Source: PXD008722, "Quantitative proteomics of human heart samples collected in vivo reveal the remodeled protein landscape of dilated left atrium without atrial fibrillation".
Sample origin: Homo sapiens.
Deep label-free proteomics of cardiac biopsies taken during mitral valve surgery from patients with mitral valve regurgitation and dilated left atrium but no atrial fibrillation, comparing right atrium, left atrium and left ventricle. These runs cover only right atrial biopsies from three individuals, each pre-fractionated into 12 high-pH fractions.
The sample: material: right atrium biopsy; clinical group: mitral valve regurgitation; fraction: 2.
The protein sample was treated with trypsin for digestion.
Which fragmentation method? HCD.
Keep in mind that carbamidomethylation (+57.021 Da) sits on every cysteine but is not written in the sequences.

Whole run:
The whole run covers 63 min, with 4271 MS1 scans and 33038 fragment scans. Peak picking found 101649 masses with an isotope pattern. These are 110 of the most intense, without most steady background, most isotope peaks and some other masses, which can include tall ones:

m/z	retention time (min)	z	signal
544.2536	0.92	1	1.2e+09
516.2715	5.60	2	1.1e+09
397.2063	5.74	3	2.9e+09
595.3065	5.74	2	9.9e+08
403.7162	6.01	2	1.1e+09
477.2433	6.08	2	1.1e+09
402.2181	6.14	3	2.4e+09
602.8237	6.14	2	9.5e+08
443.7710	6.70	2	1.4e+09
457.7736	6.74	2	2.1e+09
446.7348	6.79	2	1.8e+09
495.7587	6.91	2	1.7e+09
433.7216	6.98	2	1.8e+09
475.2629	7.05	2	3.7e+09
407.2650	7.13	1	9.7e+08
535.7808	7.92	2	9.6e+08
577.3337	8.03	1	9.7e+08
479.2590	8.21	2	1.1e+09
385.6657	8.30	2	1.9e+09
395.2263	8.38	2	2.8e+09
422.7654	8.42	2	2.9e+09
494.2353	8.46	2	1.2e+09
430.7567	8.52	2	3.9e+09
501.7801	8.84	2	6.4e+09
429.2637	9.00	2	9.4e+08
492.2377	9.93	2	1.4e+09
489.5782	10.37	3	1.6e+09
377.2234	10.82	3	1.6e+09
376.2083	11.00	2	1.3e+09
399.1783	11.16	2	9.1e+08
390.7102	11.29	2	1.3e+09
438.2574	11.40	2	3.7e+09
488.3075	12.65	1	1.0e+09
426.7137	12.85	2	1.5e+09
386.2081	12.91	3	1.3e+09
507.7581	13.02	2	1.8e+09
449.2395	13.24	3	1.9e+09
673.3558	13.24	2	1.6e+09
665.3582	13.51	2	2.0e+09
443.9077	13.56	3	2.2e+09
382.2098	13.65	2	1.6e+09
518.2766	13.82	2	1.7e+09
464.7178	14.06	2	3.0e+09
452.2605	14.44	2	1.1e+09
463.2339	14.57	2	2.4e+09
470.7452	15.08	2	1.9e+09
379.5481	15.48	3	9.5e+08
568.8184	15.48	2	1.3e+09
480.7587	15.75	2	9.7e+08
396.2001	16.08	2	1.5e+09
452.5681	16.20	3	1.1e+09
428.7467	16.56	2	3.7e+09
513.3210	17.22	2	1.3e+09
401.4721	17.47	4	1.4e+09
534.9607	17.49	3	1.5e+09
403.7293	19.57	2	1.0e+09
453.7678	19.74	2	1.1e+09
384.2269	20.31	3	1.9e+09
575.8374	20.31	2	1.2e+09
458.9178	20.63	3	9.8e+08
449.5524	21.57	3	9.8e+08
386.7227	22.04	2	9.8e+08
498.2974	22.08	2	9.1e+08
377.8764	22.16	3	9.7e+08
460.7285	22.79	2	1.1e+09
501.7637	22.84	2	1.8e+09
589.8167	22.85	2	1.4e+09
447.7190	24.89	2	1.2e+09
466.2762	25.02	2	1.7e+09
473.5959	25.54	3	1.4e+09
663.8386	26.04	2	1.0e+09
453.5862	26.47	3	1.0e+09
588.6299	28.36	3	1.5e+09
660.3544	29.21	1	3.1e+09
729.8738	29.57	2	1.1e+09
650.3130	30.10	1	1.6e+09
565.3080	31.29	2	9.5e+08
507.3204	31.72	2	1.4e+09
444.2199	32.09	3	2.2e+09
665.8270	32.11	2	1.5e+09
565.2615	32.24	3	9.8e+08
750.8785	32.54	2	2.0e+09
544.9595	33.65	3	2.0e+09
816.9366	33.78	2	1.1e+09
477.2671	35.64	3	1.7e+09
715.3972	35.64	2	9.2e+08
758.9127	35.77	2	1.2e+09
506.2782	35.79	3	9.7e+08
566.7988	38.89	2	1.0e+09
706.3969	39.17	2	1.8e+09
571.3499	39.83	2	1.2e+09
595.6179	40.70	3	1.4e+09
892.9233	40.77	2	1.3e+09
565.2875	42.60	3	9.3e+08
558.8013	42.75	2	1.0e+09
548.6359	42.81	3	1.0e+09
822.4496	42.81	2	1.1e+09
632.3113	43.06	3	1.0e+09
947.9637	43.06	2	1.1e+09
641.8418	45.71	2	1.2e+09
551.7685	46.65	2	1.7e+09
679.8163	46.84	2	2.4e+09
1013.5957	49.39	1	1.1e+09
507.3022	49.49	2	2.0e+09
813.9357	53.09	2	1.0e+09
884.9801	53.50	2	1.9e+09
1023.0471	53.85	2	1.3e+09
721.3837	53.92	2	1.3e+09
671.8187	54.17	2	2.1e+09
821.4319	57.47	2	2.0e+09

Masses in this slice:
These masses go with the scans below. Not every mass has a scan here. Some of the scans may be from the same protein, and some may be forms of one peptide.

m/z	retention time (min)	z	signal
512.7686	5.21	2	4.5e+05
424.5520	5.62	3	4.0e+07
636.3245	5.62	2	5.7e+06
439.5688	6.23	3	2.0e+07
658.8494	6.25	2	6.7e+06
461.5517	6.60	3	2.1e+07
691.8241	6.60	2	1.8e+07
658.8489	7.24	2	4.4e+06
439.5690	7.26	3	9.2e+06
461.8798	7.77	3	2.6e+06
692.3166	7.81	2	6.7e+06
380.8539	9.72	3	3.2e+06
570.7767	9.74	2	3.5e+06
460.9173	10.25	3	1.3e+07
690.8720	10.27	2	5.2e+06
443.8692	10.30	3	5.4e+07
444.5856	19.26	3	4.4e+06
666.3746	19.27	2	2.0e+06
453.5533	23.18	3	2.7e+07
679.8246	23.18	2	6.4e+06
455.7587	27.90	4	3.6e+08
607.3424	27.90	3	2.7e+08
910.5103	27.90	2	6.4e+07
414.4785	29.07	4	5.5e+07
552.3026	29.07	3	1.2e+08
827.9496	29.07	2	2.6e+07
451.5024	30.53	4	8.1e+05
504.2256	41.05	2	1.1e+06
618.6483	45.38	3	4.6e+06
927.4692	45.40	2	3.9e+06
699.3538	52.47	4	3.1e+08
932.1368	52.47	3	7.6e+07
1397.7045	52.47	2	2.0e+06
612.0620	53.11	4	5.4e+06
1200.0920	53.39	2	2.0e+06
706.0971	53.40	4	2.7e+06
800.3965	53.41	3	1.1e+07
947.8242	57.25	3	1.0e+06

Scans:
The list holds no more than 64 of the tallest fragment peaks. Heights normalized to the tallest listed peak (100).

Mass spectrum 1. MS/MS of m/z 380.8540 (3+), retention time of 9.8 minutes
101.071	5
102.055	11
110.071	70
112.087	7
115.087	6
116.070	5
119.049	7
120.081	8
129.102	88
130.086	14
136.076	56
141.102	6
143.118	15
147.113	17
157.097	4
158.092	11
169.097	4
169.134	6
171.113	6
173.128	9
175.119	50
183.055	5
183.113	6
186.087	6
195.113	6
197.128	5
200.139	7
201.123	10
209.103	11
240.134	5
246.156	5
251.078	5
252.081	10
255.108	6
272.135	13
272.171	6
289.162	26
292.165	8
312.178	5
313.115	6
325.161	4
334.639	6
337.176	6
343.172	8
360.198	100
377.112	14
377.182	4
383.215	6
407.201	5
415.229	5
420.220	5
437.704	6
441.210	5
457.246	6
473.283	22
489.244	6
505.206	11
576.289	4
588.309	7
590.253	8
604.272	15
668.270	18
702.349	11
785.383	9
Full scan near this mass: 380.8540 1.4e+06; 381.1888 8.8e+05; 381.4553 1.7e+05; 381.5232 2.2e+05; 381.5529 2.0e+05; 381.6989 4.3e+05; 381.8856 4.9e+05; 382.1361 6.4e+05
Labelled peaks: 175.119 [y1 +R] | 289.162 [y2 +N] | 360.198 [y3 +A] | 473.283 [y4 +I] | 588.309 [y5 +D] | 702.349 [y7 +GG] | 489.244 [y9(2+) +KM[Oxidation]] | 292.165 [b2 +YK] | 668.270 [b6] | 334.639 [b6(2+)] | 158.092 [y1-17] | 272.135 [y2-17] | 343.172 [y3-17] | 785.383 [y8-64] | 457.246 [y9-64(2+)] | 604.272 [b6-64] | 186.087 [internal AN] | 377.112 [internal M[Oxidation]GGD] | 112.087 [immonium R-17] | 136.076 [immonium Y]
Suggested sequence: YKM[Oxidation]GGDIANR
Estimated probability: 99%
Close rivals: n/a
Source protein: Proliferation-associated protein 2G4 (PA2G4, Q9UQ80)

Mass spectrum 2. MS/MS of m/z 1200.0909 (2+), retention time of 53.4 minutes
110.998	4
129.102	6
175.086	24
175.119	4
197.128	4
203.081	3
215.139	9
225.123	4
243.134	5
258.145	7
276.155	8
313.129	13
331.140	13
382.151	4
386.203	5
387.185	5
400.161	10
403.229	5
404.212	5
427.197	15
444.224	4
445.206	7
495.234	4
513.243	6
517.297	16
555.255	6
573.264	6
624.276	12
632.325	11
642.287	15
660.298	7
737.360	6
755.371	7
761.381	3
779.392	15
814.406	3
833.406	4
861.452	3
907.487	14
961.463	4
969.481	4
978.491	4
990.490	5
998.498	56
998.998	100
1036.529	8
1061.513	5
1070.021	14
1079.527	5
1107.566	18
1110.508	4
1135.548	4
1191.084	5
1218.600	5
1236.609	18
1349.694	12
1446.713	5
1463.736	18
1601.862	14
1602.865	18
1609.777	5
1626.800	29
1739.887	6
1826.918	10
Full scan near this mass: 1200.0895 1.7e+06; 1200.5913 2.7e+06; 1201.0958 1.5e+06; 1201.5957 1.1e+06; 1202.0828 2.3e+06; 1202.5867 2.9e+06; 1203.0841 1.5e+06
Labelled peaks: 276.155 [y2 +EK] | 404.212 [y3 +Q] | 517.297 [y4 +L] | 632.325 [y5 +D] | 779.392 [y6 +F] | 907.487 [y7 +K] | 1036.529 [y8 +E] | 1107.566 [y9 +A] | 1236.609 [y10 +E] | 1349.694 [y11 +L] | 1463.736 [y12 +N] | 1626.800 [y13 +Y] | 1739.887 [y14 +I] | 1826.918 [y15 +S] | 243.134 [b2 +EL] | 445.206 [b3 +W[Oxidation]] | 573.264 [b4 +Q] | 660.298 [b5 +S] | 129.102 [y1-18] | 258.145 [y2-18] | 386.203 [y3-18] | 387.185 [y3-17] | 761.381 [y6-18] | 1218.600 [y10-18] | 1446.713 [y12-17] | 1609.777 [y13-17] | 969.481 [y16-17(2+)] | 1070.021 [y17-18(2+)] | 225.123 [b2-18] | 427.197 [b3-18] | 555.255 [b4-18] | 642.287 [b5-18] | 755.371 [b6-18] | 215.139 [a2] | 1191.084 [prec-18(2+)] | 331.140 [internal W[Oxidation]Q] | 444.224 [internal LW[Oxidation]Q]
Suggested sequence: ELW[Oxidation]QSIYNLEAEKFDLQEK
Estimated probability: 90%
Close rivals: n/a
Source protein: Troponin T, cardiac muscle (TNNT2, P45379)

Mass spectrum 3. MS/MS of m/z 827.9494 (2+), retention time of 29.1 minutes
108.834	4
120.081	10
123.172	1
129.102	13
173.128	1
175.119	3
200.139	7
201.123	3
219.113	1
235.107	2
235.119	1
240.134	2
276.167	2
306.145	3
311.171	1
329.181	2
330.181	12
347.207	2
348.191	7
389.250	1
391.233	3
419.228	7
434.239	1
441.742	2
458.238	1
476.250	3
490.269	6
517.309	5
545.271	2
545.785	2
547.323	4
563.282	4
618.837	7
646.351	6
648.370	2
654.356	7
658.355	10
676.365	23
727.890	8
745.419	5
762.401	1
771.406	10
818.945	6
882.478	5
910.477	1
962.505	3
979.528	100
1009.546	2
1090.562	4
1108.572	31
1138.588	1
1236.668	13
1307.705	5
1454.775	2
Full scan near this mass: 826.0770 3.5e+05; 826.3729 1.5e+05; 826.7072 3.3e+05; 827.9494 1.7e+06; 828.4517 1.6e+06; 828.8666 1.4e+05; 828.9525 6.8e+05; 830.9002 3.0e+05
Labelled peaks: 175.119 [y1 +R] | 276.167 [y2 +T] | 389.250 [y3 +I] | 517.309 [y4 +Q] | 646.351 [y5 +E] | 745.419 [y6 +V] | 882.478 [y7 +H] | 441.742 [y7(2+)] | 979.528 [y8 +P] | 490.269 [y8(2+)] | 1108.572 [y9 +E] | 1236.668 [y10 +K] | 618.837 [y10(2+)] | 1307.705 [y11 +A] | 654.356 [y11(2+)] | 1454.775 [y12 +F] | 727.890 [y12(2+)] | 771.406 [y13(2+) +S] | 201.123 [b2 +IS] | 348.191 [b3 +F] | 419.228 [b4 +A] | 547.323 [b5 +K] | 676.365 [b6 +E] | 910.477 [b8 +PH] | 1009.546 [b9 +V] | 1138.588 [b10 +E] | 962.505 [y8-17] | 1090.562 [y9-18] | 545.785 [y9-18(2+)] | 762.401 [y13-18(2+)] | 330.181 [b3-18] | 658.355 [b6-18] | 173.128 [a2] | 391.233 [a4] | 648.370 [a6] | 818.945 [prec-18(2+)] | 200.139 [internal AK] | 219.113 [internal FA] | 235.107 [internal SF] | 235.119 [internal PH] | 306.145 [internal SFA] | 311.171 [internal AKE-18] | 329.181 [internal AKE] | 347.207 [internal FAK] | 434.239 [internal SFAK] | 476.250 [internal FAKE] | 120.081 [immonium F]
Suggested sequence: ISFAKEPHVEQITR
Estimated probability: 99%
Close rivals: n/a
Source protein: Peroxynitrite isomerase THAP4 (THAP4, Q8WY91)

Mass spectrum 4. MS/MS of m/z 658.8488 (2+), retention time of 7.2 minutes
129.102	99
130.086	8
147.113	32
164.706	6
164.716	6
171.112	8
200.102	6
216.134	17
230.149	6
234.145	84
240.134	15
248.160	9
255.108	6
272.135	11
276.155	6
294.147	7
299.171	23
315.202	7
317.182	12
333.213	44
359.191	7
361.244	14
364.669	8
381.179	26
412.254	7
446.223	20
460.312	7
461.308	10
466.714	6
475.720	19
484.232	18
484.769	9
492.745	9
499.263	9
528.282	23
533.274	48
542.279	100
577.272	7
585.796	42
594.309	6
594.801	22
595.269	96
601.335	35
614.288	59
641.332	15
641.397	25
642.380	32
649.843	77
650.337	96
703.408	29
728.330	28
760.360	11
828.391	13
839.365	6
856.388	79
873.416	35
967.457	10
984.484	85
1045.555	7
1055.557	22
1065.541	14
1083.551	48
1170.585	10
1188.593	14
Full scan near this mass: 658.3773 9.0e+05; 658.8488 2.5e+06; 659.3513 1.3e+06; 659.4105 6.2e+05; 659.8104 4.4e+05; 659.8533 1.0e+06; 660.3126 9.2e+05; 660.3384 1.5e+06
Labelled peaks: 147.113 [y1 +K] | 234.145 [y2 +S] | 333.213 [y3 +V] | 461.308 [y4 +K] | 703.408 [y6 +NQ] | 1045.555 [y9 +IND] | 601.335 [y10(2+) +R] | 272.135 [b2 +N[Deamidated]R] | 499.263 [b4 +IN] | 614.288 [b5 +D] | 728.330 [b6 +N] | 364.669 [b6(2+)] | 856.388 [b7 +Q] | 984.484 [b8 +K] | 492.745 [b8(2+)] | 1083.551 [b9 +V] | 542.279 [b9(2+)] | 1170.585 [b10 +S] | 585.796 [b10(2+)] | 129.102 [y1-18] | 130.086 [y1-17] | 216.134 [y2-18] | 315.202 [y3-18] | 255.108 [b2-17] | 839.365 [b7-17] | 967.457 [b8-17] | 484.232 [b8-17(2+)] | 1065.541 [b9-18] | 533.274 [b9-18(2+)] | 828.391 [a7] | 1055.557 [a9] | 649.843 [prec-18(2+)] | 650.337 [prec-17(2+)]
Suggested sequence: N[Deamidated]RINDNQKVSK
Estimated probability: 99%
Close rivals: n/a
Source protein: Troponin T, cardiac muscle (TNNT2, P45379)

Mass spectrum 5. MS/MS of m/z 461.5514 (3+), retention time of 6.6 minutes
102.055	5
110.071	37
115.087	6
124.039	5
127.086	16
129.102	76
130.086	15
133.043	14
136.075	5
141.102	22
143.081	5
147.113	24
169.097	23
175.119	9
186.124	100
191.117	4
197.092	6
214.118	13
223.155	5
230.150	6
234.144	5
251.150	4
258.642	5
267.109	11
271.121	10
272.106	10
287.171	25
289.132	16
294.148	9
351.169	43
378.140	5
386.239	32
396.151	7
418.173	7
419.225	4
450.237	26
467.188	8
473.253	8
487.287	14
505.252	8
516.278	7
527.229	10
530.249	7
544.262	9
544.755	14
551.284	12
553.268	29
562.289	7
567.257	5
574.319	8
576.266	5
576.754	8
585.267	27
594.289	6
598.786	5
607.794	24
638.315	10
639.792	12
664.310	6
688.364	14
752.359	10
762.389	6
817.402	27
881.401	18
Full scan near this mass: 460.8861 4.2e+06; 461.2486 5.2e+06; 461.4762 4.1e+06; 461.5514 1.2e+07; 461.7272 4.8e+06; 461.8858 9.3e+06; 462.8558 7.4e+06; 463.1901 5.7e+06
Labelled peaks: 147.113 [y1 +K] | 294.148 [y2 +M[Oxidation]] | 351.169 [y3 +G] | 450.237 [y4 +V] | 551.284 [y5 +T] | 638.315 [y6 +S] | 752.359 [y7 +N] | 881.401 [y8 +E] | 505.252 [y9(2+) +K] | 585.267 [y10(2+) +C] | 214.118 [b2 +NV] | 129.102 [y1-18] | 130.086 [y1-17] | 230.150 [y2-64] | 287.171 [y3-64] | 386.239 [y4-64] | 487.287 [y5-64] | 574.319 [y6-64] | 688.364 [y7-64] | 817.402 [y8-64] | 473.253 [y9-64(2+)] | 553.268 [y10-64(2+)] | 576.266 [y10-18(2+)] | 576.754 [y10-17(2+)] | 197.092 [b2-17] | 186.124 [a2] | 418.173 [internal CKE] | 102.055 [immonium E] | 133.043 [immonium C(cam)]
Suggested sequence: NVCKENSTVGM[Oxidation]K
Estimated probability: 99%
Close rivals: n/a
Source protein: Inactive ADP-ribosyltransferase ARH2 (ADPRHL1, Q8NDY3)

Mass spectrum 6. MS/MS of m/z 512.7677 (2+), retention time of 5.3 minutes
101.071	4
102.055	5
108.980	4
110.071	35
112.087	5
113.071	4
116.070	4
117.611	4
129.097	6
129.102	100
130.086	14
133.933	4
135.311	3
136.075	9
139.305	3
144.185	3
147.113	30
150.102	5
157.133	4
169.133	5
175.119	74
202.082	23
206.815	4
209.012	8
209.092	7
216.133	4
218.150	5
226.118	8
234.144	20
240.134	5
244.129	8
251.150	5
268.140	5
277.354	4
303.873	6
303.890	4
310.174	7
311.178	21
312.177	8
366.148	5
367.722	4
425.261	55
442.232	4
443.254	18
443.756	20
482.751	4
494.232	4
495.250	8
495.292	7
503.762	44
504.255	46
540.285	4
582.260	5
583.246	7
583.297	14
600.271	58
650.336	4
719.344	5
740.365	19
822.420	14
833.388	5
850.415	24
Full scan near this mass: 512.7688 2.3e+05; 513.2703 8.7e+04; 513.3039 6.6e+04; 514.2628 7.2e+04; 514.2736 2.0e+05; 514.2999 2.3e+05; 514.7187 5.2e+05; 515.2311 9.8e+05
Labelled peaks: 175.119 [y1 +R] | 312.177 [y2 +H] | 425.261 [y3 +I] | 540.285 [y4 +D] | 740.365 [y6 +AE] | 600.271 [b5] | 850.415 [b7 +IH] | 268.140 [b2-17] | 582.260 [b5-18] | 583.246 [b5-17] | 833.388 [b7-17] | 101.071 [a1] | 822.420 [a7] | 503.762 [prec-18(2+)] | 504.255 [prec-17(2+)] | 251.150 [internal IH] | 102.055 [immonium E] | 110.071 [immonium H] | 112.087 [immonium R-17]
Suggested sequence: QRAEDIHR
Estimated probability: 98%
Close rivals: n/a
Source protein: Lipopolysaccharide-responsive and beige-like anchor protein (LRBA, P50851)

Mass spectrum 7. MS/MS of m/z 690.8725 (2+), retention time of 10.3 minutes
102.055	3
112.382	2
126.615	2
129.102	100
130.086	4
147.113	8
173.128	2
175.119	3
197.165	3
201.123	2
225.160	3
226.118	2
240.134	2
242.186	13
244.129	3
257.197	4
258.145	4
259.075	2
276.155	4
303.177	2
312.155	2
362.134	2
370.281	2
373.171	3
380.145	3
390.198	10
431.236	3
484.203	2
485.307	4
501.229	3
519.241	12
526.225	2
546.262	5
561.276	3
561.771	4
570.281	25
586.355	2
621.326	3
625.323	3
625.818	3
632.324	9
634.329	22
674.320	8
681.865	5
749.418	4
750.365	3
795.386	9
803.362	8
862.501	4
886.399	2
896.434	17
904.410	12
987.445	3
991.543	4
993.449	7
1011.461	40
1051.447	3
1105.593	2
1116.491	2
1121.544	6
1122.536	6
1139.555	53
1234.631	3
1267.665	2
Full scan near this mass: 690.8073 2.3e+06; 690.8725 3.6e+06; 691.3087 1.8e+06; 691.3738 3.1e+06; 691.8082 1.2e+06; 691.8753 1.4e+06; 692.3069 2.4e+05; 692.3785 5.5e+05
Labelled peaks: 147.113 [y1 +K] | 276.155 [y2 +E] | 390.198 [y3 +N] | 519.241 [y4 +E] | 632.324 [y5 +I] | 795.386 [y6 +Y] | 896.434 [y7 +T] | 1011.461 [y8 +D] | 1139.555 [y9 +K] | 570.281 [y9(2+)] | 634.329 [y10(2+) +K] | 242.186 [b2 +LK] | 370.281 [b3 +K] | 485.307 [b4 +D] | 586.355 [b5 +T] | 749.418 [b6 +Y] | 862.501 [b7 +I] | 991.543 [b8 +E] | 1105.593 [b9 +N] | 1234.631 [b10 +E] | 129.102 [y1-18] | 130.086 [y1-17] | 258.145 [y2-18] | 373.171 [y3-17] | 501.229 [y4-18] | 993.449 [y8-18] | 1121.544 [y9-18] | 1122.536 [y9-17] | 561.276 [y9-18(2+)] | 561.771 [y9-17(2+)] | 625.323 [y10-18(2+)] | 625.818 [y10-17(2+)] | 225.160 [b2-17] | 681.865 [prec-18(2+)] | 244.129 [internal KD] | 257.197 [internal KK] | 362.134 [internal DTY-18] | 380.145 [internal DTY] | 102.055 [immonium E]
Suggested sequence: LKKDTYIENEK
Estimated probability: 99%
Close rivals: n/a
Source protein: Dolichyl-diphosphooligosaccharide--protein glycosyltransferase subunit 1 (RPN1, P04843)
Probably co-isolated: LSEM[Oxidation]TEQDQQR (2+), giving 175.119 [y1] | 201.123 [b2] | 303.177 [y2] | 431.236 [y3] | 546.262 [y4] | 674.320 [y5] | 803.362 [y6] | 904.410 [y7] | 1051.447 [y8]

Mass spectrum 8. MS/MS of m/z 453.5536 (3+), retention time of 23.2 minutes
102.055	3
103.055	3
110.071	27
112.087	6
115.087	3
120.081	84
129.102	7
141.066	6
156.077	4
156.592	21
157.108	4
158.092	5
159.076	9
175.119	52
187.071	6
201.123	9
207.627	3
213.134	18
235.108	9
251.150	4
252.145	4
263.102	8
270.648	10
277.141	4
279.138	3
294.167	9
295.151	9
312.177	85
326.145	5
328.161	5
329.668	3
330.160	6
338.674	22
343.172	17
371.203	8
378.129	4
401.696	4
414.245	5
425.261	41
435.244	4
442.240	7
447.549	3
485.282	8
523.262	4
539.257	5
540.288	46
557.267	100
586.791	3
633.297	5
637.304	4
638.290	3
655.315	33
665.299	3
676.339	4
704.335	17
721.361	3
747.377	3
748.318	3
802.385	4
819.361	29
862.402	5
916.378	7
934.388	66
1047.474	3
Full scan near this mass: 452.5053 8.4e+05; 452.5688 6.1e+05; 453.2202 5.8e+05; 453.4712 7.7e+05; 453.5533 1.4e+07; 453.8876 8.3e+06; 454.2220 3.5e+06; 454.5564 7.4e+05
Labelled peaks: 175.119 [y1 +R] | 312.177 [y2 +H] | 156.592 [y2(2+)] | 425.261 [y3 +I] | 213.134 [y3(2+)] | 540.288 [y4 +D] | 270.648 [y4(2+)] | 655.315 [y5 +D] | 328.161 [y5(2+)] | 802.385 [y6 +F] | 401.696 [y6(2+)] | 586.791 [y9(2+) +RVD] | 187.071 [b2 +GE] | 343.172 [b3 +R] | 442.240 [b4 +V] | 557.267 [b5 +D] | 279.138 [b5(2+)] | 704.335 [b6 +F] | 819.361 [b7 +D] | 934.388 [b8 +D] | 1047.474 [b9 +I] | 157.108 [y1-18] | 158.092 [y1-17] | 294.167 [y2-18] | 295.151 [y2-17] | 523.262 [y4-17] | 637.304 [y5-18] | 638.290 [y5-17] | 326.145 [b3-17] | 539.257 [b5-18] | 916.378 [b8-18] | 159.076 [a2] | 414.245 [a4] | 676.339 [a6] | 447.549 [prec-18(3+)] | 235.108 [internal DF-28] | 251.150 [internal IH] | 263.102 [internal DF] | 371.203 [internal RVD] | 378.129 [internal DFD] | 102.055 [immonium E] | 110.071 [immonium H] | 112.087 [immonium R-17] | 120.081 [immonium F]
Suggested sequence: GERVDFDDIHR
Estimated probability: 99%
Close rivals: n/a
Source protein: Troponin T, cardiac muscle (TNNT2, P45379) (or a close relative)

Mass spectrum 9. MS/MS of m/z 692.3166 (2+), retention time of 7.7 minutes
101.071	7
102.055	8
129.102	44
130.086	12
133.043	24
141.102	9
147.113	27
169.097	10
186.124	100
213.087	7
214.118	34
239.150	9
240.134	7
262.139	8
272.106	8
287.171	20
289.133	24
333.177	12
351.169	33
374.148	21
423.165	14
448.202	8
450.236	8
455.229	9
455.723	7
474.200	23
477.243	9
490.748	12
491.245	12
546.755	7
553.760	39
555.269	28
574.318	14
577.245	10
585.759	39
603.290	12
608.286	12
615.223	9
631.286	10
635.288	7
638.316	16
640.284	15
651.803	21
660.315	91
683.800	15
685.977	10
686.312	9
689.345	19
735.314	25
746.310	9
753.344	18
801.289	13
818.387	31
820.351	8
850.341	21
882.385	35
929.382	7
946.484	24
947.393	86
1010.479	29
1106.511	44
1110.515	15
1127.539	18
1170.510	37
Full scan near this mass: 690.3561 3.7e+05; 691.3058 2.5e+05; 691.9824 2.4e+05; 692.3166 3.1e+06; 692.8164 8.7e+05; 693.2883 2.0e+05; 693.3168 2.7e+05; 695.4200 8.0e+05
Against scan 5, the neutral mass is about 0.99 Da heavier. The peaks in common include scan 5's b2, y1, y3, y4 and y6. Moved by the same mass, divided by the ion's charge: scan 5's y7 to 753.344, y8 to 882.385, y10(2+) to 585.759.
Labelled peaks: 147.113 [y1 +K] | 351.169 [y3 +GM[Oxidation]] | 450.236 [y4 +V] | 638.316 [y6 +ST] | 753.344 [y7 +N[Deamidated]] | 882.385 [y8 +E] | 1010.479 [y9 +K] | 1170.510 [y10 +C] | 585.759 [y10(2+)] | 635.288 [y11(2+) +V] | 214.118 [b2 +NV] | 374.148 [b3 +C] | 631.286 [b5 +KE] | 746.310 [b6 +N[Deamidated]] | 129.102 [y1-18] | 130.086 [y1-17] | 287.171 [y3-64] | 574.318 [y6-64] | 689.345 [y7-64] | 818.387 [y8-64] | 946.484 [y9-64] | 1106.511 [y10-64] | 553.760 [y10-64(2+)] | 577.245 [y10-17(2+)] | 186.124 [a2] | 603.290 [a5] | 660.315 [prec-64(2+)] | 683.800 [prec-17(2+)] | 102.055 [immonium E] | 133.043 [immonium C(cam)]
Suggested sequence: NVCKEN[Deamidated]STVGM[Oxidation]K
Estimated probability: 99%
Close rivals: n/a
Source protein: Inactive ADP-ribosyltransferase ARH2 (ADPRHL1, Q8NDY3)

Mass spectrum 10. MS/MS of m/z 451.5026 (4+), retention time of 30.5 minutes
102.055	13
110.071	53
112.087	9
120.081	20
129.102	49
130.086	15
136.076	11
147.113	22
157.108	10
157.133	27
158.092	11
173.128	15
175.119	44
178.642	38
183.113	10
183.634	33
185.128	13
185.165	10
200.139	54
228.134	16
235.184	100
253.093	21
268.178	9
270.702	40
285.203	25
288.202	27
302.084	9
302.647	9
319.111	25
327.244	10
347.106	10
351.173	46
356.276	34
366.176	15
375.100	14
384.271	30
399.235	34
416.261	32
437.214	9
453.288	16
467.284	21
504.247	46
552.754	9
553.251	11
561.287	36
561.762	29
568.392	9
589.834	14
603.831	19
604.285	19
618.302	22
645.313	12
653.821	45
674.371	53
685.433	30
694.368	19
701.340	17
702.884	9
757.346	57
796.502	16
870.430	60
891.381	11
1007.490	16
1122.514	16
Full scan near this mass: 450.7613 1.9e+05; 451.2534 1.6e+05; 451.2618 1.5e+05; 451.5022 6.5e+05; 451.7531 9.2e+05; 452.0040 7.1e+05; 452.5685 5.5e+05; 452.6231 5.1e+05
Labelled peaks: 175.119 [y1 +R] | 288.202 [y2 +L] | 416.261 [y3 +Q] | 757.346 [y6 +N[Ammonia-loss]ED] | 870.430 [y7 +L] | 1007.490 [y8 +H] | 504.247 [y8(2+)] | 1122.514 [y9 +D] | 561.762 [y9(2+)] | 618.302 [y10(2+) +I] | 653.821 [y11(2+) +A] | 285.203 [b2 +RK] | 384.271 [b3 +V] | 568.392 [b5 +LA] | 796.502 [b7 +ID] | 467.284 [b8(2+) +H] | 694.368 [b12(2+)] | 157.108 [y1-18] | 158.092 [y1-17] | 399.235 [y3-17] | 552.754 [y9-18(2+)] | 553.251 [y9-17(2+)] | 645.313 [y11-17(2+)] | 268.178 [b2-17] | 183.634 [b3-18(2+)] | 356.276 [a3] | 157.133 [internal LA-28] | 185.128 [internal LA] | 253.093 [internal DH] | 366.176 [internal IDH] | 437.214 [internal AIDH] | 102.055 [immonium E] | 110.071 [immonium H] | 112.087 [immonium R-17]
Suggested sequence: RKVLAIDHLN[Ammonia-loss]EDQLR
Estimated probability: 70%
Close rivals: n/a
Source protein: Troponin T, cardiac muscle (TNNT2, P45379), if the peptide is right

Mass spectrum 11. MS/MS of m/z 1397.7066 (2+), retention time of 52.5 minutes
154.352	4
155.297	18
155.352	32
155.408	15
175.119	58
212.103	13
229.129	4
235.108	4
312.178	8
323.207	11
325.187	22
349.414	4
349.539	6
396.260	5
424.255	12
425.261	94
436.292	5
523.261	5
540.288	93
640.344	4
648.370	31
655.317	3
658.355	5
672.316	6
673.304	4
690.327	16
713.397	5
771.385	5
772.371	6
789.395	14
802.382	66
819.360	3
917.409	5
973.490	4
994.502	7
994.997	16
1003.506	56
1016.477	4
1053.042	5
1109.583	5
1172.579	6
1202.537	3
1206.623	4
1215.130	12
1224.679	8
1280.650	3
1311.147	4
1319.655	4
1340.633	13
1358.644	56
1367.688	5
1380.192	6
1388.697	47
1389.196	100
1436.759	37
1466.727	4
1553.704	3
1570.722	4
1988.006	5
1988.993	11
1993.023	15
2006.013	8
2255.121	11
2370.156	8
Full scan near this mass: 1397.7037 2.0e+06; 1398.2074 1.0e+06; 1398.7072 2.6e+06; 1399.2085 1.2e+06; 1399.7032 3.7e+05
Against scan 8, the neutral mass is about 1435.76 Da heavier. The peaks in common include scan 8's y1, y2, y3, y4, y5 and y6. Moved by the same mass: scan 8's b5 to 1993.023 (b18 here), b7 to 2255.121 (b20 here), b8 to 2370.156 (b21 here).
Labelled peaks: 175.119 [y1 +R] | 312.178 [y2 +H] | 425.261 [y3 +I] | 540.288 [y4 +D] | 655.317 [y5 +D] | 802.382 [y6 +F] | 917.409 [y7 +D] | 1016.477 [y8 +V] | 1172.579 [y9 +R] | 1358.644 [y11 +GE] | 1570.722 [y13 +PD] | 2006.013 [y17] | 1003.506 [y17(2+)] | 1053.042 [y18(2+) +V] | 1109.583 [y19(2+) +L] | 1215.130 [y21(2+) +PN] | 1280.650 [y22(2+) +M] | 235.108 [b2 +SF] | 690.327 [b6] | 789.395 [b7 +V] | 1224.679 [b11] | 1436.759 [b13 +PD] | 1993.023 [b18] | 2255.121 [b20 +FD] | 2370.156 [b21 +D] | 523.261 [y4-17] | 1340.633 [y11-18] | 1553.704 [y13-17] | 1988.006 [y17-18] | 1988.993 [y17-17] | 994.502 [y17-18(2+)] | 994.997 [y17-17(2+)] | 1206.623 [y21-17(2+)] | 672.316 [b6-18] | 673.304 [b6-17] | 771.385 [b7-18] | 772.371 [b7-17] | 1388.697 [prec-18(2+)] | 1389.196 [prec-17(2+)] | 212.103 [internal PN] | 323.207 [internal PPK] | 325.187 [internal PNL] | 424.255 [internal PNLV] | 436.292 [internal PPKI] | 648.370 [internal PPKIPD]
Suggested sequence: SFMPNLVPPKIPDGERVDFDDIHR
Estimated probability: 99%
Close rivals: n/a
Source protein: Troponin T, cardiac muscle (TNNT2, P45379)

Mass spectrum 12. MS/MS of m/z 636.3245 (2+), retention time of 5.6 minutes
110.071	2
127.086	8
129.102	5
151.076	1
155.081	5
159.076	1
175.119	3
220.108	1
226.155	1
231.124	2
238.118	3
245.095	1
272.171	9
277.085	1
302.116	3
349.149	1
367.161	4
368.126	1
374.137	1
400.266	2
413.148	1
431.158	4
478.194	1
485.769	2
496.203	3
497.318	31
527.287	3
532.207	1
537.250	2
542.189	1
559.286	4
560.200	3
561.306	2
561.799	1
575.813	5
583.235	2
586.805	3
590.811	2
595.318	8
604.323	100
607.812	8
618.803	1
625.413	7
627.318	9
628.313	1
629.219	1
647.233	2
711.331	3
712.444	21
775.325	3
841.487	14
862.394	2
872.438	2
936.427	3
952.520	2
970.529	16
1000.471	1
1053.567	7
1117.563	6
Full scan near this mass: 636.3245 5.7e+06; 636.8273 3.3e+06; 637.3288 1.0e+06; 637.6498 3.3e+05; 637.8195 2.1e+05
Labelled peaks: 175.119 [y1 +R] | 272.171 [y2 +P] | 400.266 [y3 +K] | 497.318 [y4 +P] | 625.413 [y5 +K] | 712.444 [y6 +S] | 841.487 [y7 +E] | 970.529 [y8 +E] | 485.769 [y8(2+)] | 1117.563 [y9 +M[Oxidation]] | 559.286 [y9(2+)] | 607.812 [y10(2+) +P] | 155.081 [b2 +GP] | 302.116 [b3 +M[Oxidation]] | 431.158 [b4 +E] | 560.200 [b5 +E] | 647.233 [b6 +S] | 775.325 [b7 +K] | 1000.471 [b9 +PK] | 952.520 [y8-18] | 1053.567 [y9-64] | 527.287 [y9-64(2+)] | 575.813 [y10-64(2+)] | 238.118 [b3-64] | 367.161 [b4-64] | 413.148 [b4-18] | 496.203 [b5-64] | 542.189 [b5-18] | 583.235 [b6-64] | 629.219 [b6-18] | 711.331 [b7-64] | 127.086 [a2] | 532.207 [a5] | 604.323 [prec-64(2+)] | 627.318 [prec-18(2+)] | 226.155 [internal KP] | 245.095 [internal PM[Oxidation]] | 277.085 [internal M[Oxidation]E] | 374.137 [internal PM[Oxidation]E]
Suggested sequence: GPM[Oxidation]EESKPKPR
Estimated probability: 99%
Close rivals: n/a
Source protein: Troponin T, cardiac muscle (TNNT2, P45379)

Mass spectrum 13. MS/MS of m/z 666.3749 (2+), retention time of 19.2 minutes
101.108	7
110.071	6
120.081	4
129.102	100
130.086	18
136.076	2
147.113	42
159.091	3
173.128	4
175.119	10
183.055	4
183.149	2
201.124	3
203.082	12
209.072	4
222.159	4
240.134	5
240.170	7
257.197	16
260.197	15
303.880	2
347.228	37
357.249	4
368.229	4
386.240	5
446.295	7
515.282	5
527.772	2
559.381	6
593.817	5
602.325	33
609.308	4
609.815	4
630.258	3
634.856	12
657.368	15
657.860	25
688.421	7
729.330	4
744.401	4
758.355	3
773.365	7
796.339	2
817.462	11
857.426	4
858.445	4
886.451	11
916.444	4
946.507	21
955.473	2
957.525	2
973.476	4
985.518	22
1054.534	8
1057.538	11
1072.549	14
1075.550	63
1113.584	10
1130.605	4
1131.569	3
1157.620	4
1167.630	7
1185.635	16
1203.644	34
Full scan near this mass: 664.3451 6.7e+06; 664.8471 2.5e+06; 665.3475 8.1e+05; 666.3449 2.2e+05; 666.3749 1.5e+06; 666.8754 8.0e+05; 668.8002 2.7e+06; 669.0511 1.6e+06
Labelled peaks: 147.113 [y1 +K] | 260.197 [y2 +L] | 347.228 [y3 +S] | 446.295 [y4 +V] | 559.381 [y5 +L] | 688.421 [y6 +E] | 817.462 [y7 +E] | 946.507 [y8 +E] | 1075.550 [y9 +E] | 1203.644 [y10 +K] | 602.325 [y10(2+)] | 257.197 [b2 +KK] | 386.240 [b3 +E] | 515.282 [b4 +E] | 773.365 [b6 +EE] | 886.451 [b7 +L] | 985.518 [b8 +V] | 1072.549 [b9 +S] | 1185.635 [b10 +L] | 129.102 [y1-18] | 130.086 [y1-17] | 1057.538 [y9-18] | 593.817 [y10-17(2+)] | 240.170 [b2-17] | 368.229 [b3-18] | 1054.534 [b9-18] | 527.772 [b9-18(2+)] | 1167.630 [b10-18] | 101.108 [a1] | 957.525 [a8] | 657.368 [prec-18(2+)] | 657.860 [prec-17(2+)] | 173.128 [internal SL-28] | 201.124 [internal SL]
Suggested sequence: KKEEEELVSLK
Estimated probability: 99%
Close rivals: n/a
Source protein: Troponin T, cardiac muscle (TNNT2, P45379)

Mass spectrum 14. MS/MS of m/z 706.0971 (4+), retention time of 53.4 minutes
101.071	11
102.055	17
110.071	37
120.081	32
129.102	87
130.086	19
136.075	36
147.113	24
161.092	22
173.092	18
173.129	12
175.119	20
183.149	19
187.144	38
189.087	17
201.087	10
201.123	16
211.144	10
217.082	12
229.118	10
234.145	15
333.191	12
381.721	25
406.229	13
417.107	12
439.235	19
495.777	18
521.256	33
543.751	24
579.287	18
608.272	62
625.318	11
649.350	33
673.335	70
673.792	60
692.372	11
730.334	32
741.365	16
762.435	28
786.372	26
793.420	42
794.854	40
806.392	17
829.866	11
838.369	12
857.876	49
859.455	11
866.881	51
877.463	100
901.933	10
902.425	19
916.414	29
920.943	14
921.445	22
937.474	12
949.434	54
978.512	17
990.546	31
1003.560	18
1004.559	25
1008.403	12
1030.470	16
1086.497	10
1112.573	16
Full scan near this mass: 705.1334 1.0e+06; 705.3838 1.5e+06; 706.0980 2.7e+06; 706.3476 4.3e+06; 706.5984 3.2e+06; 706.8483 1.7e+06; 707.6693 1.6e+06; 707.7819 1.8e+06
Labelled peaks: 147.113 [y1 +K] | 234.145 [y2 +S] | 406.229 [y4 +AT] | 521.256 [y5 +D] | 649.350 [y6 +K] | 762.435 [y7 +L] | 381.721 [y7(2+)] | 877.463 [y8 +N[Deamidated]] | 439.235 [y8(2+)] | 990.546 [y9 +I] | 495.777 [y9(2+)] | 786.372 [b7] | 949.434 [b8 +Y] | 1086.497 [b9 +H] | 543.751 [b9(2+)] | 608.272 [b10(2+) +E] | 673.792 [b11(2+) +M] | 730.334 [b12(2+) +I] | 794.854 [b13(2+) +E] | 838.369 [b14(2+) +S] | 866.881 [b15(2+) +G] | 916.414 [b16(2+) +V] | 1030.470 [b18(2+) +IN[Deamidated]] | 129.102 [y1-18] | 130.086 [y1-17] | 859.455 [y8-18] | 857.876 [b15-18(2+)] | 921.445 [a8] | 161.092 [internal TS-28] | 173.092 [internal AT] | 189.087 [internal TS] | 201.123 [internal DL-28] | 217.082 [internal ES] | 229.118 [internal DL] | 102.055 [immonium E] | 110.071 [immonium H] | 136.075 [immonium Y]
Suggested sequence: TREGNDLYHEMIESGVIN[Deamidated]LKDATSK
Estimated probability: 99%
Close rivals: n/a
Source protein: ATP synthase F(1) complex subunit beta, mitochondrial (ATP5F1B, P06576)

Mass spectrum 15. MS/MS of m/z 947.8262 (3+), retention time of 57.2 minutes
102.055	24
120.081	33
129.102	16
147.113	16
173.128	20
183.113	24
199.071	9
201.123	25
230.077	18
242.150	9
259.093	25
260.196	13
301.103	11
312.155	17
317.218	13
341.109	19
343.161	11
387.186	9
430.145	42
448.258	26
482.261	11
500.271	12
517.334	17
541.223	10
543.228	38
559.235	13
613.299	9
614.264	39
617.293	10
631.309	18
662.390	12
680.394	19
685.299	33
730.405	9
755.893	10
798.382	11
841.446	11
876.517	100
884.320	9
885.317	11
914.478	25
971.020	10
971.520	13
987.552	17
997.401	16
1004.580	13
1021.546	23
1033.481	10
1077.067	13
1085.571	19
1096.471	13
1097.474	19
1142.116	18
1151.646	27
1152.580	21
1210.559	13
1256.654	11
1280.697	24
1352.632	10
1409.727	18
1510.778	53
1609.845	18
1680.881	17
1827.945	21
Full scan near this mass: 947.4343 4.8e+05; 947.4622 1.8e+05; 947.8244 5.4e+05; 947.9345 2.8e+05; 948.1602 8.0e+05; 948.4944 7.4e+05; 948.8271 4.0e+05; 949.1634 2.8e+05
Labelled peaks: 147.113 [y1 +K] | 260.196 [y2 +L] | 517.334 [y4 +KE] | 680.394 [y5 +Y] | 876.517 [y7 +PV] | 1004.580 [y8 +Q] | 1151.646 [y9 +F] | 1280.697 [y10 +E] | 1409.727 [y11 +E] | 1510.778 [y12 +T] | 755.893 [y12(2+)] | 1609.845 [y13 +V] | 1680.881 [y14 +A] | 1827.945 [y15 +F] | 914.478 [y15(2+)] | 971.020 [y16(2+) +I] | 1021.546 [y17(2+) +T] | 1085.571 [y18(2+) +Q] | 1142.116 [y19(2+) +I] | 1256.654 [y21(2+) +NN[Deamidated]] | 201.123 [b2 +LS] | 559.235 [b5 +ENN[Deamidated]] | 129.102 [y1-18] | 662.390 [y5-18] | 987.552 [y8-17] | 1077.067 [y18-17(2+)] | 183.113 [b2-18] | 312.155 [b3-18] | 541.223 [b5-18] | 173.128 [a2] | 230.077 [internal NN[Deamidated]] | 242.150 [internal IQ] | 259.093 [internal EE] | 343.161 [internal NN[Deamidated]I] | 102.055 [immonium E] | 120.081 [immonium F] | 971.520 [y16(2+)+i]
Suggested sequence: LSENN[Deamidated]IQTIFAVTEEFQPVYKELK
Estimated probability: 65%
Close rivals: LSEN[Deamidated]NIQTIFAVTEEFQPVYKELK - 35%
These differ only in where the modification sits.
Source protein: Integrin beta-1 (ITGB1, P05556)

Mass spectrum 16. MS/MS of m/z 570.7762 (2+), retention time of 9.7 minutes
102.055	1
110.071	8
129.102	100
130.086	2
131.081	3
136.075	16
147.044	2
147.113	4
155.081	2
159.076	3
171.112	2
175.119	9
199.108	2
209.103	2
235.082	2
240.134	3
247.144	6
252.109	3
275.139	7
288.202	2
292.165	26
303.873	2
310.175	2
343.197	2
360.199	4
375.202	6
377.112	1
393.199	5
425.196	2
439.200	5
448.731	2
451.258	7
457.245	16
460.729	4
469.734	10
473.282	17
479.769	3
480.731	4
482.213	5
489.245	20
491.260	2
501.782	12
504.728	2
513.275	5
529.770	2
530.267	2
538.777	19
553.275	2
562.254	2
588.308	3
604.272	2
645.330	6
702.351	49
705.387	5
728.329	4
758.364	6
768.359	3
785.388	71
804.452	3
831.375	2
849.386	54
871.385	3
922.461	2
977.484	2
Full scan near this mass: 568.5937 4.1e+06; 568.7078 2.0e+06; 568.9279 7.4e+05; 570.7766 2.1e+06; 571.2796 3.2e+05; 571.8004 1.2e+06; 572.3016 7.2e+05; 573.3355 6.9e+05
The same neutral mass as scan 1, at another charge and at about the same time. Recurring here: scan 1's b2, y1, y3, y4, y5, y7 and y9(2+).
Labelled peaks: 175.119 [y1 +R] | 360.199 [y3 +AN] | 473.282 [y4 +I] | 588.308 [y5 +D] | 645.330 [y6 +G] | 702.351 [y7 +G] | 849.386 [y8 +M[Oxidation]] | 425.196 [y8(2+)] | 977.484 [y9 +K] | 489.245 [y9(2+)] | 292.165 [b2 +YK] | 439.200 [b3 +M[Oxidation]] | 785.388 [y8-64] | 831.375 [y8-18] | 393.199 [y8-64(2+)] | 457.245 [y9-64(2+)] | 480.731 [y9-17(2+)] | 275.139 [b2-17] | 375.202 [b3-64] | 604.272 [b6-64] | 538.777 [prec-64(2+)] | 377.112 [internal M[Oxidation]GGD] | 136.075 [immonium Y]
Suggested sequence: YKM[Oxidation]GGDIANR
Estimated probability: 99%
Close rivals: n/a
Source protein: Proliferation-associated protein 2G4 (PA2G4, Q9UQ80)

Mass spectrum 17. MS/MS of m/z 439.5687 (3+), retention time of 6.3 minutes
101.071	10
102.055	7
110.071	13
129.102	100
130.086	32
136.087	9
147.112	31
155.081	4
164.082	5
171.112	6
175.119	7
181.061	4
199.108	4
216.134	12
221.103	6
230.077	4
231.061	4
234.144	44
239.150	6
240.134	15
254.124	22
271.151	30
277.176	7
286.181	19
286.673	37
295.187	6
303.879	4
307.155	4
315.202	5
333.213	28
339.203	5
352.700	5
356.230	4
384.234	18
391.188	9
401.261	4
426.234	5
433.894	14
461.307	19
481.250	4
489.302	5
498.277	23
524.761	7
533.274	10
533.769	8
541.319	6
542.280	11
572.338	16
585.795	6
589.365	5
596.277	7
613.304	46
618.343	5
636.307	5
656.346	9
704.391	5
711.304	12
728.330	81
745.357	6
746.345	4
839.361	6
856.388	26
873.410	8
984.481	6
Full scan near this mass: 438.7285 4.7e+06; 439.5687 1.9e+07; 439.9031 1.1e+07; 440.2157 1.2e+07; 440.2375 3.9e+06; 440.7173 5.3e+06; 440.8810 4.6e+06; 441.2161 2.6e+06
Same neutral mass as scan 4, in a different charge state. A modification may sit on another residue here, which would move the fragments between the two sites. Recurring here: that scan's b7, b8, b9(2+), b10(2+), y1, y2, y3 and y4.
Labelled peaks: 147.112 [y1 +K] | 234.144 [y2 +S] | 333.213 [y3 +V] | 461.307 [y4 +K] | 589.365 [y5 +Q] | 295.187 [y5(2+)] | 704.391 [y6 +N[Deamidated]] | 352.700 [y6(2+)] | 271.151 [b2 +NR] | 384.234 [b3 +I] | 498.277 [b4 +N] | 613.304 [b5 +D] | 307.155 [b5(2+)] | 728.330 [b6 +N[Deamidated]] | 856.388 [b7 +Q] | 984.481 [b8 +K] | 542.280 [b9(2+) +V] | 585.795 [b10(2+) +S] | 129.102 [y1-18] | 130.086 [y1-17] | 216.134 [y2-18] | 315.202 [y3-18] | 572.338 [y5-17] | 286.181 [y5-18(2+)] | 286.673 [y5-17(2+)] | 254.124 [b2-17] | 481.250 [b4-17] | 596.277 [b5-17] | 711.304 [b6-17] | 839.361 [b7-17] | 533.274 [b9-18(2+)] | 533.769 [b9-17(2+)] | 433.894 [prec-17(3+)] | 230.077 [internal ND] | 231.061 [internal DN[Deamidated]] | 356.230 [internal QKV] | 101.071 [immonium Q]
Suggested sequence: NRINDN[Deamidated]QKVSK
Estimated probability: 99%
Close rivals: n/a
Source protein: Troponin T, cardiac muscle (TNNT2, P45379)

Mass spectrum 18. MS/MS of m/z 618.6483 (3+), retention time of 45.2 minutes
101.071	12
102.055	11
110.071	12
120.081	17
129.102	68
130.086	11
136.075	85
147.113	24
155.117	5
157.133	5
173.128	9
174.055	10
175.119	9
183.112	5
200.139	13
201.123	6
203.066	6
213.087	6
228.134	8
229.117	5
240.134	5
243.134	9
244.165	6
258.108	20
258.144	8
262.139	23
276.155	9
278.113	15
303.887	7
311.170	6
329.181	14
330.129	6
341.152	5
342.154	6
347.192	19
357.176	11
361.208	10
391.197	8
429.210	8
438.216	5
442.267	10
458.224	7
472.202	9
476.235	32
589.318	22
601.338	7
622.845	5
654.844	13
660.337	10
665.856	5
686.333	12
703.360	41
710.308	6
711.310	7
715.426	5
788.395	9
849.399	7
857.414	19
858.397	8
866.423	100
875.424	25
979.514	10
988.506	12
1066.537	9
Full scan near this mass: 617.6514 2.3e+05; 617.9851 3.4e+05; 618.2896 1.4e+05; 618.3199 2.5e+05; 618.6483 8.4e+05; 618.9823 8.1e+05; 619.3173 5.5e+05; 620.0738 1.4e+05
Labelled peaks: 147.113 [y1 +K] | 276.155 [y2 +E] | 347.192 [y3 +A] | 476.235 [y4 +E] | 589.318 [y5 +L] | 703.360 [y6 +N] | 866.423 [y7 +Y] | 979.514 [y8 +I] | 1066.537 [y9 +S] | 200.139 [b2 +AK] | 329.181 [b3 +E] | 442.267 [b4 +L] | 660.337 [b5 +W[Dioxidation]] | 788.395 [b6 +Q] | 875.424 [b7 +S] | 438.216 [b7(2+)] | 988.506 [b8 +I] | 129.102 [y1-18] | 130.086 [y1-17] | 258.144 [y2-18] | 458.224 [y4-18] | 686.333 [y6-17] | 849.399 [y7-17] | 183.112 [b2-17] | 311.170 [b3-18] | 857.414 [b7-18] | 858.397 [b7-17] | 429.210 [b7-18(2+)] | 173.128 [internal SI-28] | 201.123 [internal SI] | 228.134 [internal NL] | 243.134 [internal EL] | 278.113 [internal YN] | 330.129 [internal EAE] | 357.176 [internal NLE] | 391.197 [internal IYN] | 101.071 [immonium Q] | 102.055 [immonium E] | 136.075 [immonium Y]
Suggested sequence: AKELW[Dioxidation]QSIYNLEAEK
Estimated probability: 90%
Close rivals: n/a
Source protein: Troponin T, cardiac muscle (TNNT2, P45379)

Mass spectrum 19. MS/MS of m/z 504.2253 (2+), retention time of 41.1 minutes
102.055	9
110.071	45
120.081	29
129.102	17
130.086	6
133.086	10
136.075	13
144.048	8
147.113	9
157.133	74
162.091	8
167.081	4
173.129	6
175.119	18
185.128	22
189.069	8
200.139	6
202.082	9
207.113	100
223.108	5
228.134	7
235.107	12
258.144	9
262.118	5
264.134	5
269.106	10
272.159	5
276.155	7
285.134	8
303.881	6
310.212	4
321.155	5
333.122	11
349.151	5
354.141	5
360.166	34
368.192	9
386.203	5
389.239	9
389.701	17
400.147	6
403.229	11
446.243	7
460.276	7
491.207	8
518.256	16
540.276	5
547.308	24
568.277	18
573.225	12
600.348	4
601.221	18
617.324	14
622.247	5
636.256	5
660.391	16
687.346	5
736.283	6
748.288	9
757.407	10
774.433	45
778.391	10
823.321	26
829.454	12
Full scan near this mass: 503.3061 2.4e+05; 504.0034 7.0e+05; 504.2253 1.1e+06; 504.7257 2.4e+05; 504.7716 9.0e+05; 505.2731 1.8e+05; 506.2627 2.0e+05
Labelled peaks: 223.108 [y2 +FG] | 360.166 [y3 +H] | 491.207 [y4 +M] | 622.247 [y5 +M] | 736.283 [y6 +N] | 823.321 [y7 +S] | 185.128 [b2 +AL] | 272.159 [b3 +S] | 386.203 [b4 +N] | 368.192 [b4-18] | 157.133 [a2] | 333.122 [internal SNM] | 400.147 [internal MMH] | 110.071 [immonium H] | 120.081 [immonium F]
Suggested sequence: ALSNMMHFG
Estimated probability: 99%
Close rivals: n/a
Source protein: Troponin T, cardiac muscle (TNNT2, P45379)

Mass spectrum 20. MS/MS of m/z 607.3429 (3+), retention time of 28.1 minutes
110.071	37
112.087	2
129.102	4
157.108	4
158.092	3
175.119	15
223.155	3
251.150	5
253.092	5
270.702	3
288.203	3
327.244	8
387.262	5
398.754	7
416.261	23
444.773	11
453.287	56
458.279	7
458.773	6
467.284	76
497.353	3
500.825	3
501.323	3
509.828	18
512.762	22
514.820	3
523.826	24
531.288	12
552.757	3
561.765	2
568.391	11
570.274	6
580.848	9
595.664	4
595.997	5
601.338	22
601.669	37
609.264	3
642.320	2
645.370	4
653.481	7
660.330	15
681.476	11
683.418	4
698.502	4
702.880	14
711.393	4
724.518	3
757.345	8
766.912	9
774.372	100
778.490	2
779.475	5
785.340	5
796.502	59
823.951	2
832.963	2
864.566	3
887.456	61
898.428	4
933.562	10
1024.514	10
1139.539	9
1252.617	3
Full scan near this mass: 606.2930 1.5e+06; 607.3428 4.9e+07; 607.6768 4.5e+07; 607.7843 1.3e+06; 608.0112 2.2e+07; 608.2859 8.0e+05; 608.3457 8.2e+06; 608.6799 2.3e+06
Labelled peaks: 175.119 [y1 +R] | 288.203 [y2 +L] | 416.261 [y3 +Q] | 531.288 [y4 +D] | 660.330 [y5 +E] | 774.372 [y6 +N] | 887.456 [y7 +L] | 1024.514 [y8 +H] | 512.762 [y8(2+)] | 1139.539 [y9 +D] | 570.274 [y9(2+)] | 1252.617 [y10 +I] | 497.353 [b4] | 568.391 [b5 +A] | 681.476 [b6 +I] | 796.502 [b7 +D] | 398.754 [b7(2+)] | 933.562 [b8 +H] | 467.284 [b8(2+)] | 523.826 [b9(2+) +L] | 580.848 [b10(2+) +N] | 645.370 [b11(2+) +E] | 702.880 [b12(2+) +D] | 766.912 [b13(2+) +Q] | 157.108 [y1-18] | 158.092 [y1-17] | 642.320 [y5-18] | 757.345 [y6-17] | 561.765 [y9-17(2+)] | 823.951 [y14-17(2+)] | 778.490 [b7-18] | 779.475 [b7-17] | 458.279 [b8-18(2+)] | 458.773 [b8-17(2+)] | 514.820 [b9-18(2+)] | 653.481 [a6] | 601.338 [prec-18(3+)] | 601.669 [prec-17(3+)] | 223.155 [internal HL-28] | 251.150 [internal HL] | 253.092 [internal DH] | 110.071 [immonium H] | 112.087 [immonium R-17]
Suggested sequence: RKVLAIDHLNEDQLR
Estimated probability: 99%
Close rivals: n/a
Source protein: Troponin T, cardiac muscle (TNNT2, P45379)

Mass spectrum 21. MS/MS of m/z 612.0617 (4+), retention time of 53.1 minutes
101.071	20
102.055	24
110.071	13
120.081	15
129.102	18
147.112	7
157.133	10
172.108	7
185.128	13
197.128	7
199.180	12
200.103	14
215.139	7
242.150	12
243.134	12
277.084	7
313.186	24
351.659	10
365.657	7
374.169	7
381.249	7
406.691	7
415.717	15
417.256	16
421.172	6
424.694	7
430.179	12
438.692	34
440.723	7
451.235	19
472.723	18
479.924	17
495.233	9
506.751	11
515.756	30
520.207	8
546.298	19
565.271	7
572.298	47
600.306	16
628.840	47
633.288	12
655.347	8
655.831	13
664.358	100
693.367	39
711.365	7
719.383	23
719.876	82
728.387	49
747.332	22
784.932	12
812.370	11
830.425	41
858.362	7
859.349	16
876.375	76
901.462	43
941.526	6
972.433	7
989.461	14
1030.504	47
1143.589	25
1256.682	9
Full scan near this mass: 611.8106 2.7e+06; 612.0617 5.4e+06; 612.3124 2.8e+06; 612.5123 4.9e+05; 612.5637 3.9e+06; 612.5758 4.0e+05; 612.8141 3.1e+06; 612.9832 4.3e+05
Labelled peaks: 147.112 [y1 +K] | 417.256 [y3 +NR] | 546.298 [y4 +E] | 693.367 [y5 +F] | 830.425 [y6 +H] | 415.717 [y6(2+)] | 901.462 [y7 +A] | 451.235 [y7(2+)] | 1030.504 [y8 +E] | 515.756 [y8(2+)] | 1143.589 [y9 +I] | 572.298 [y9(2+)] | 1256.682 [y10 +L] | 628.840 [y10(2+)] | 664.358 [y11(2+) +A] | 728.387 [y12(2+) +Q] | 784.932 [y13(2+) +L] | 277.084 [b2 +M[Oxidation]E] | 520.207 [b4 +KD] | 633.288 [b5 +L] | 747.332 [b6 +N] | 374.169 [b6(2+)] | 876.375 [b7 +E] | 438.692 [b7(2+)] | 989.461 [b8 +L] | 495.233 [b8(2+)] | 129.102 [y1-18] | 506.751 [y8-18(2+)] | 655.347 [y11-18(2+)] | 719.383 [y12-18(2+)] | 719.876 [y12-17(2+)] | 365.657 [b6-17(2+)] | 858.362 [b7-18] | 859.349 [b7-17] | 430.179 [b7-17(2+)] | 972.433 [b8-17] | 157.133 [internal AL-28] | 172.108 [internal QA-28] | 185.128 [internal AL] | 200.103 [internal QA] | 215.139 [internal EL-28] | 242.150 [internal LQ] | 243.134 [internal EL] | 313.186 [internal LQA] | 101.071 [immonium Q] | 102.055 [immonium E] | 110.071 [immonium H] | 120.081 [immonium F]
Suggested sequence: M[Oxidation]EKDLNELQALIEAHFENRK as its M+1 isotope
Estimated probability: 99%
Close rivals: n/a
Source protein: Troponin T, cardiac muscle (TNNT2, P45379)

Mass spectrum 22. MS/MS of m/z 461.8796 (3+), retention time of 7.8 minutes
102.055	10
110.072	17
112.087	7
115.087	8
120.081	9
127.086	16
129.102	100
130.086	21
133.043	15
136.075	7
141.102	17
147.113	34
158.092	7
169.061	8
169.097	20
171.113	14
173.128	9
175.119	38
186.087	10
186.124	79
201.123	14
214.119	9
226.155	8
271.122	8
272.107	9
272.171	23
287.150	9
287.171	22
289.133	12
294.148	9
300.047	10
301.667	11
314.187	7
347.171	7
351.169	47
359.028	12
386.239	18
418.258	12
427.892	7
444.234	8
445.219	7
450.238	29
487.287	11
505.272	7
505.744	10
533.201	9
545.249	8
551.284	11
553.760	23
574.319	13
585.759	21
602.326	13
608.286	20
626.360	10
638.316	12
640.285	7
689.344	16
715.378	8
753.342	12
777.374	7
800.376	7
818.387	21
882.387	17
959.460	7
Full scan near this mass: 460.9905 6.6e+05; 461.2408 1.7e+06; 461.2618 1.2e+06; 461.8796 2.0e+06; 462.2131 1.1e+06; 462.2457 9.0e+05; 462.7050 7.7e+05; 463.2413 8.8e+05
The same neutral mass as scan 9, at another charge and at about the same time. Shared peaks include scan 9's b2, y1, y3, y4, y6, y7, y8 and y10(2+).
Labelled peaks: 147.113 [y1 +K] | 294.148 [y2 +M[Oxidation]] | 351.169 [y3 +G] | 450.238 [y4 +V] | 551.284 [y5 +T] | 638.316 [y6 +S] | 753.342 [y7 +N[Deamidated]] | 882.387 [y8 +E] | 505.744 [y9(2+) +K] | 585.759 [y10(2+) +C] | 214.119 [b2 +NV] | 129.102 [y1-18] | 130.086 [y1-17] | 287.171 [y3-64] | 386.239 [y4-64] | 487.287 [y5-64] | 574.319 [y6-64] | 689.344 [y7-64] | 818.387 [y8-64] | 553.760 [y10-64(2+)] | 186.124 [a2] | 533.201 [internal CKEN[Deamidated]] | 102.055 [immonium E] | 133.043 [immonium C(cam)]
Suggested sequence: NVCKEN[Deamidated]STVGM[Oxidation]K
Estimated probability: 99%
Close rivals: n/a
Source protein: Inactive ADP-ribosyltransferase ARH2 (ADPRHL1, Q8NDY3)

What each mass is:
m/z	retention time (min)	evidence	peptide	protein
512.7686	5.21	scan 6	QRAEDIHR	LRBA
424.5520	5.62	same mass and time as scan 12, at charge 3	GPM[Oxidation]EESKPKPR	TNNT2
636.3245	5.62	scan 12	GPM[Oxidation]EESKPKPR	TNNT2
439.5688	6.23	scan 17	NRINDN[Deamidated]QKVSK	TNNT2
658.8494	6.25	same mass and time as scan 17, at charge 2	NRINDN[Deamidated]QKVSK	TNNT2
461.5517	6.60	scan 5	NVCKENSTVGM[Oxidation]K	ADPRHL1
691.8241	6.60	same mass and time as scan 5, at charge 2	NVCKENSTVGM[Oxidation]K	ADPRHL1
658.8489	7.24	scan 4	N[Deamidated]RINDNQKVSK	TNNT2
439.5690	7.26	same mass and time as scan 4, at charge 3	N[Deamidated]RINDNQKVSK	TNNT2
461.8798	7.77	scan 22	NVCKEN[Deamidated]STVGM[Oxidation]K	ADPRHL1
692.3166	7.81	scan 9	NVCKEN[Deamidated]STVGM[Oxidation]K	ADPRHL1
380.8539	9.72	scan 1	YKM[Oxidation]GGDIANR	PA2G4
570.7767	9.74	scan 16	YKM[Oxidation]GGDIANR	PA2G4
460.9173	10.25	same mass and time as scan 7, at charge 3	LKKDTYIENEK	RPN1
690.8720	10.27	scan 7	LKKDTYIENEK	RPN1
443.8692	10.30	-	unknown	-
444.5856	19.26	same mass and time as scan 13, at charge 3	KKEEEELVSLK	TNNT2
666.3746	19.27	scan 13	KKEEEELVSLK	TNNT2
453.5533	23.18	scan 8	GERVDFDDIHR	TNNT2 (or a close relative)
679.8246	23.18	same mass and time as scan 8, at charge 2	GERVDFDDIHR	TNNT2 (or a close relative)
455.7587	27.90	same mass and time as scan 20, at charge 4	RKVLAIDHLNEDQLR	TNNT2
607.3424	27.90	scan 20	RKVLAIDHLNEDQLR	TNNT2
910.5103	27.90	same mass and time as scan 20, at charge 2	RKVLAIDHLNEDQLR	TNNT2
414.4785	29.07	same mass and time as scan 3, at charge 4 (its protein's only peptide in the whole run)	ISFAKEPHVEQITR	THAP4 (rests on one peptide)
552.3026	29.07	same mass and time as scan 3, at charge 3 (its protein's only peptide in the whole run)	ISFAKEPHVEQITR	THAP4 (rests on one peptide)
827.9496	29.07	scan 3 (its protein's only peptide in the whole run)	ISFAKEPHVEQITR	THAP4 (rests on one peptide)
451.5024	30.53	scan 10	RKVLAIDHLN[Ammonia-loss]EDQLR (uncertain)	TNNT2, if the peptide is right
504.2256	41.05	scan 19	ALSNMMHFG	TNNT2
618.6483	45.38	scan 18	AKELW[Dioxidation]QSIYNLEAEK	TNNT2
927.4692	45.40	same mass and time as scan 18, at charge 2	AKELW[Dioxidation]QSIYNLEAEK	TNNT2
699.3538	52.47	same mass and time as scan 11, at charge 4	SFMPNLVPPKIPDGERVDFDDIHR	TNNT2
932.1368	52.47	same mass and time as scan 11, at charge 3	SFMPNLVPPKIPDGERVDFDDIHR	TNNT2
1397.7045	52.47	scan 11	SFMPNLVPPKIPDGERVDFDDIHR	TNNT2
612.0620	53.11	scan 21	M[Oxidation]EKDLNELQALIEAHFENRK as its M+1 isotope	TNNT2
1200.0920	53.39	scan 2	ELW[Oxidation]QSIYNLEAEKFDLQEK	TNNT2
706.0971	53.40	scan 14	TREGNDLYHEMIESGVIN[Deamidated]LKDATSK	ATP5F1B
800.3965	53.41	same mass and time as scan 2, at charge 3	ELW[Oxidation]QSIYNLEAEKFDLQEK	TNNT2
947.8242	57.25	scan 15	LSENN[Deamidated]IQTIFAVTEEFQPVYKELK (site uncertain)	ITGB1

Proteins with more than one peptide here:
- Scans 2, 4, 8, 11, 12, 13, 17, 18, 19, 20 and 21: 10 peptides of Troponin T, cardiac muscle (TNNT2, P45379). These scans cover residues 68-102, 105-134, 187-195, 226-240, 243-263 and 276-286 of its 298 residues. 1 of the peptides could also come from a close relative. Scan 10 may belong here too.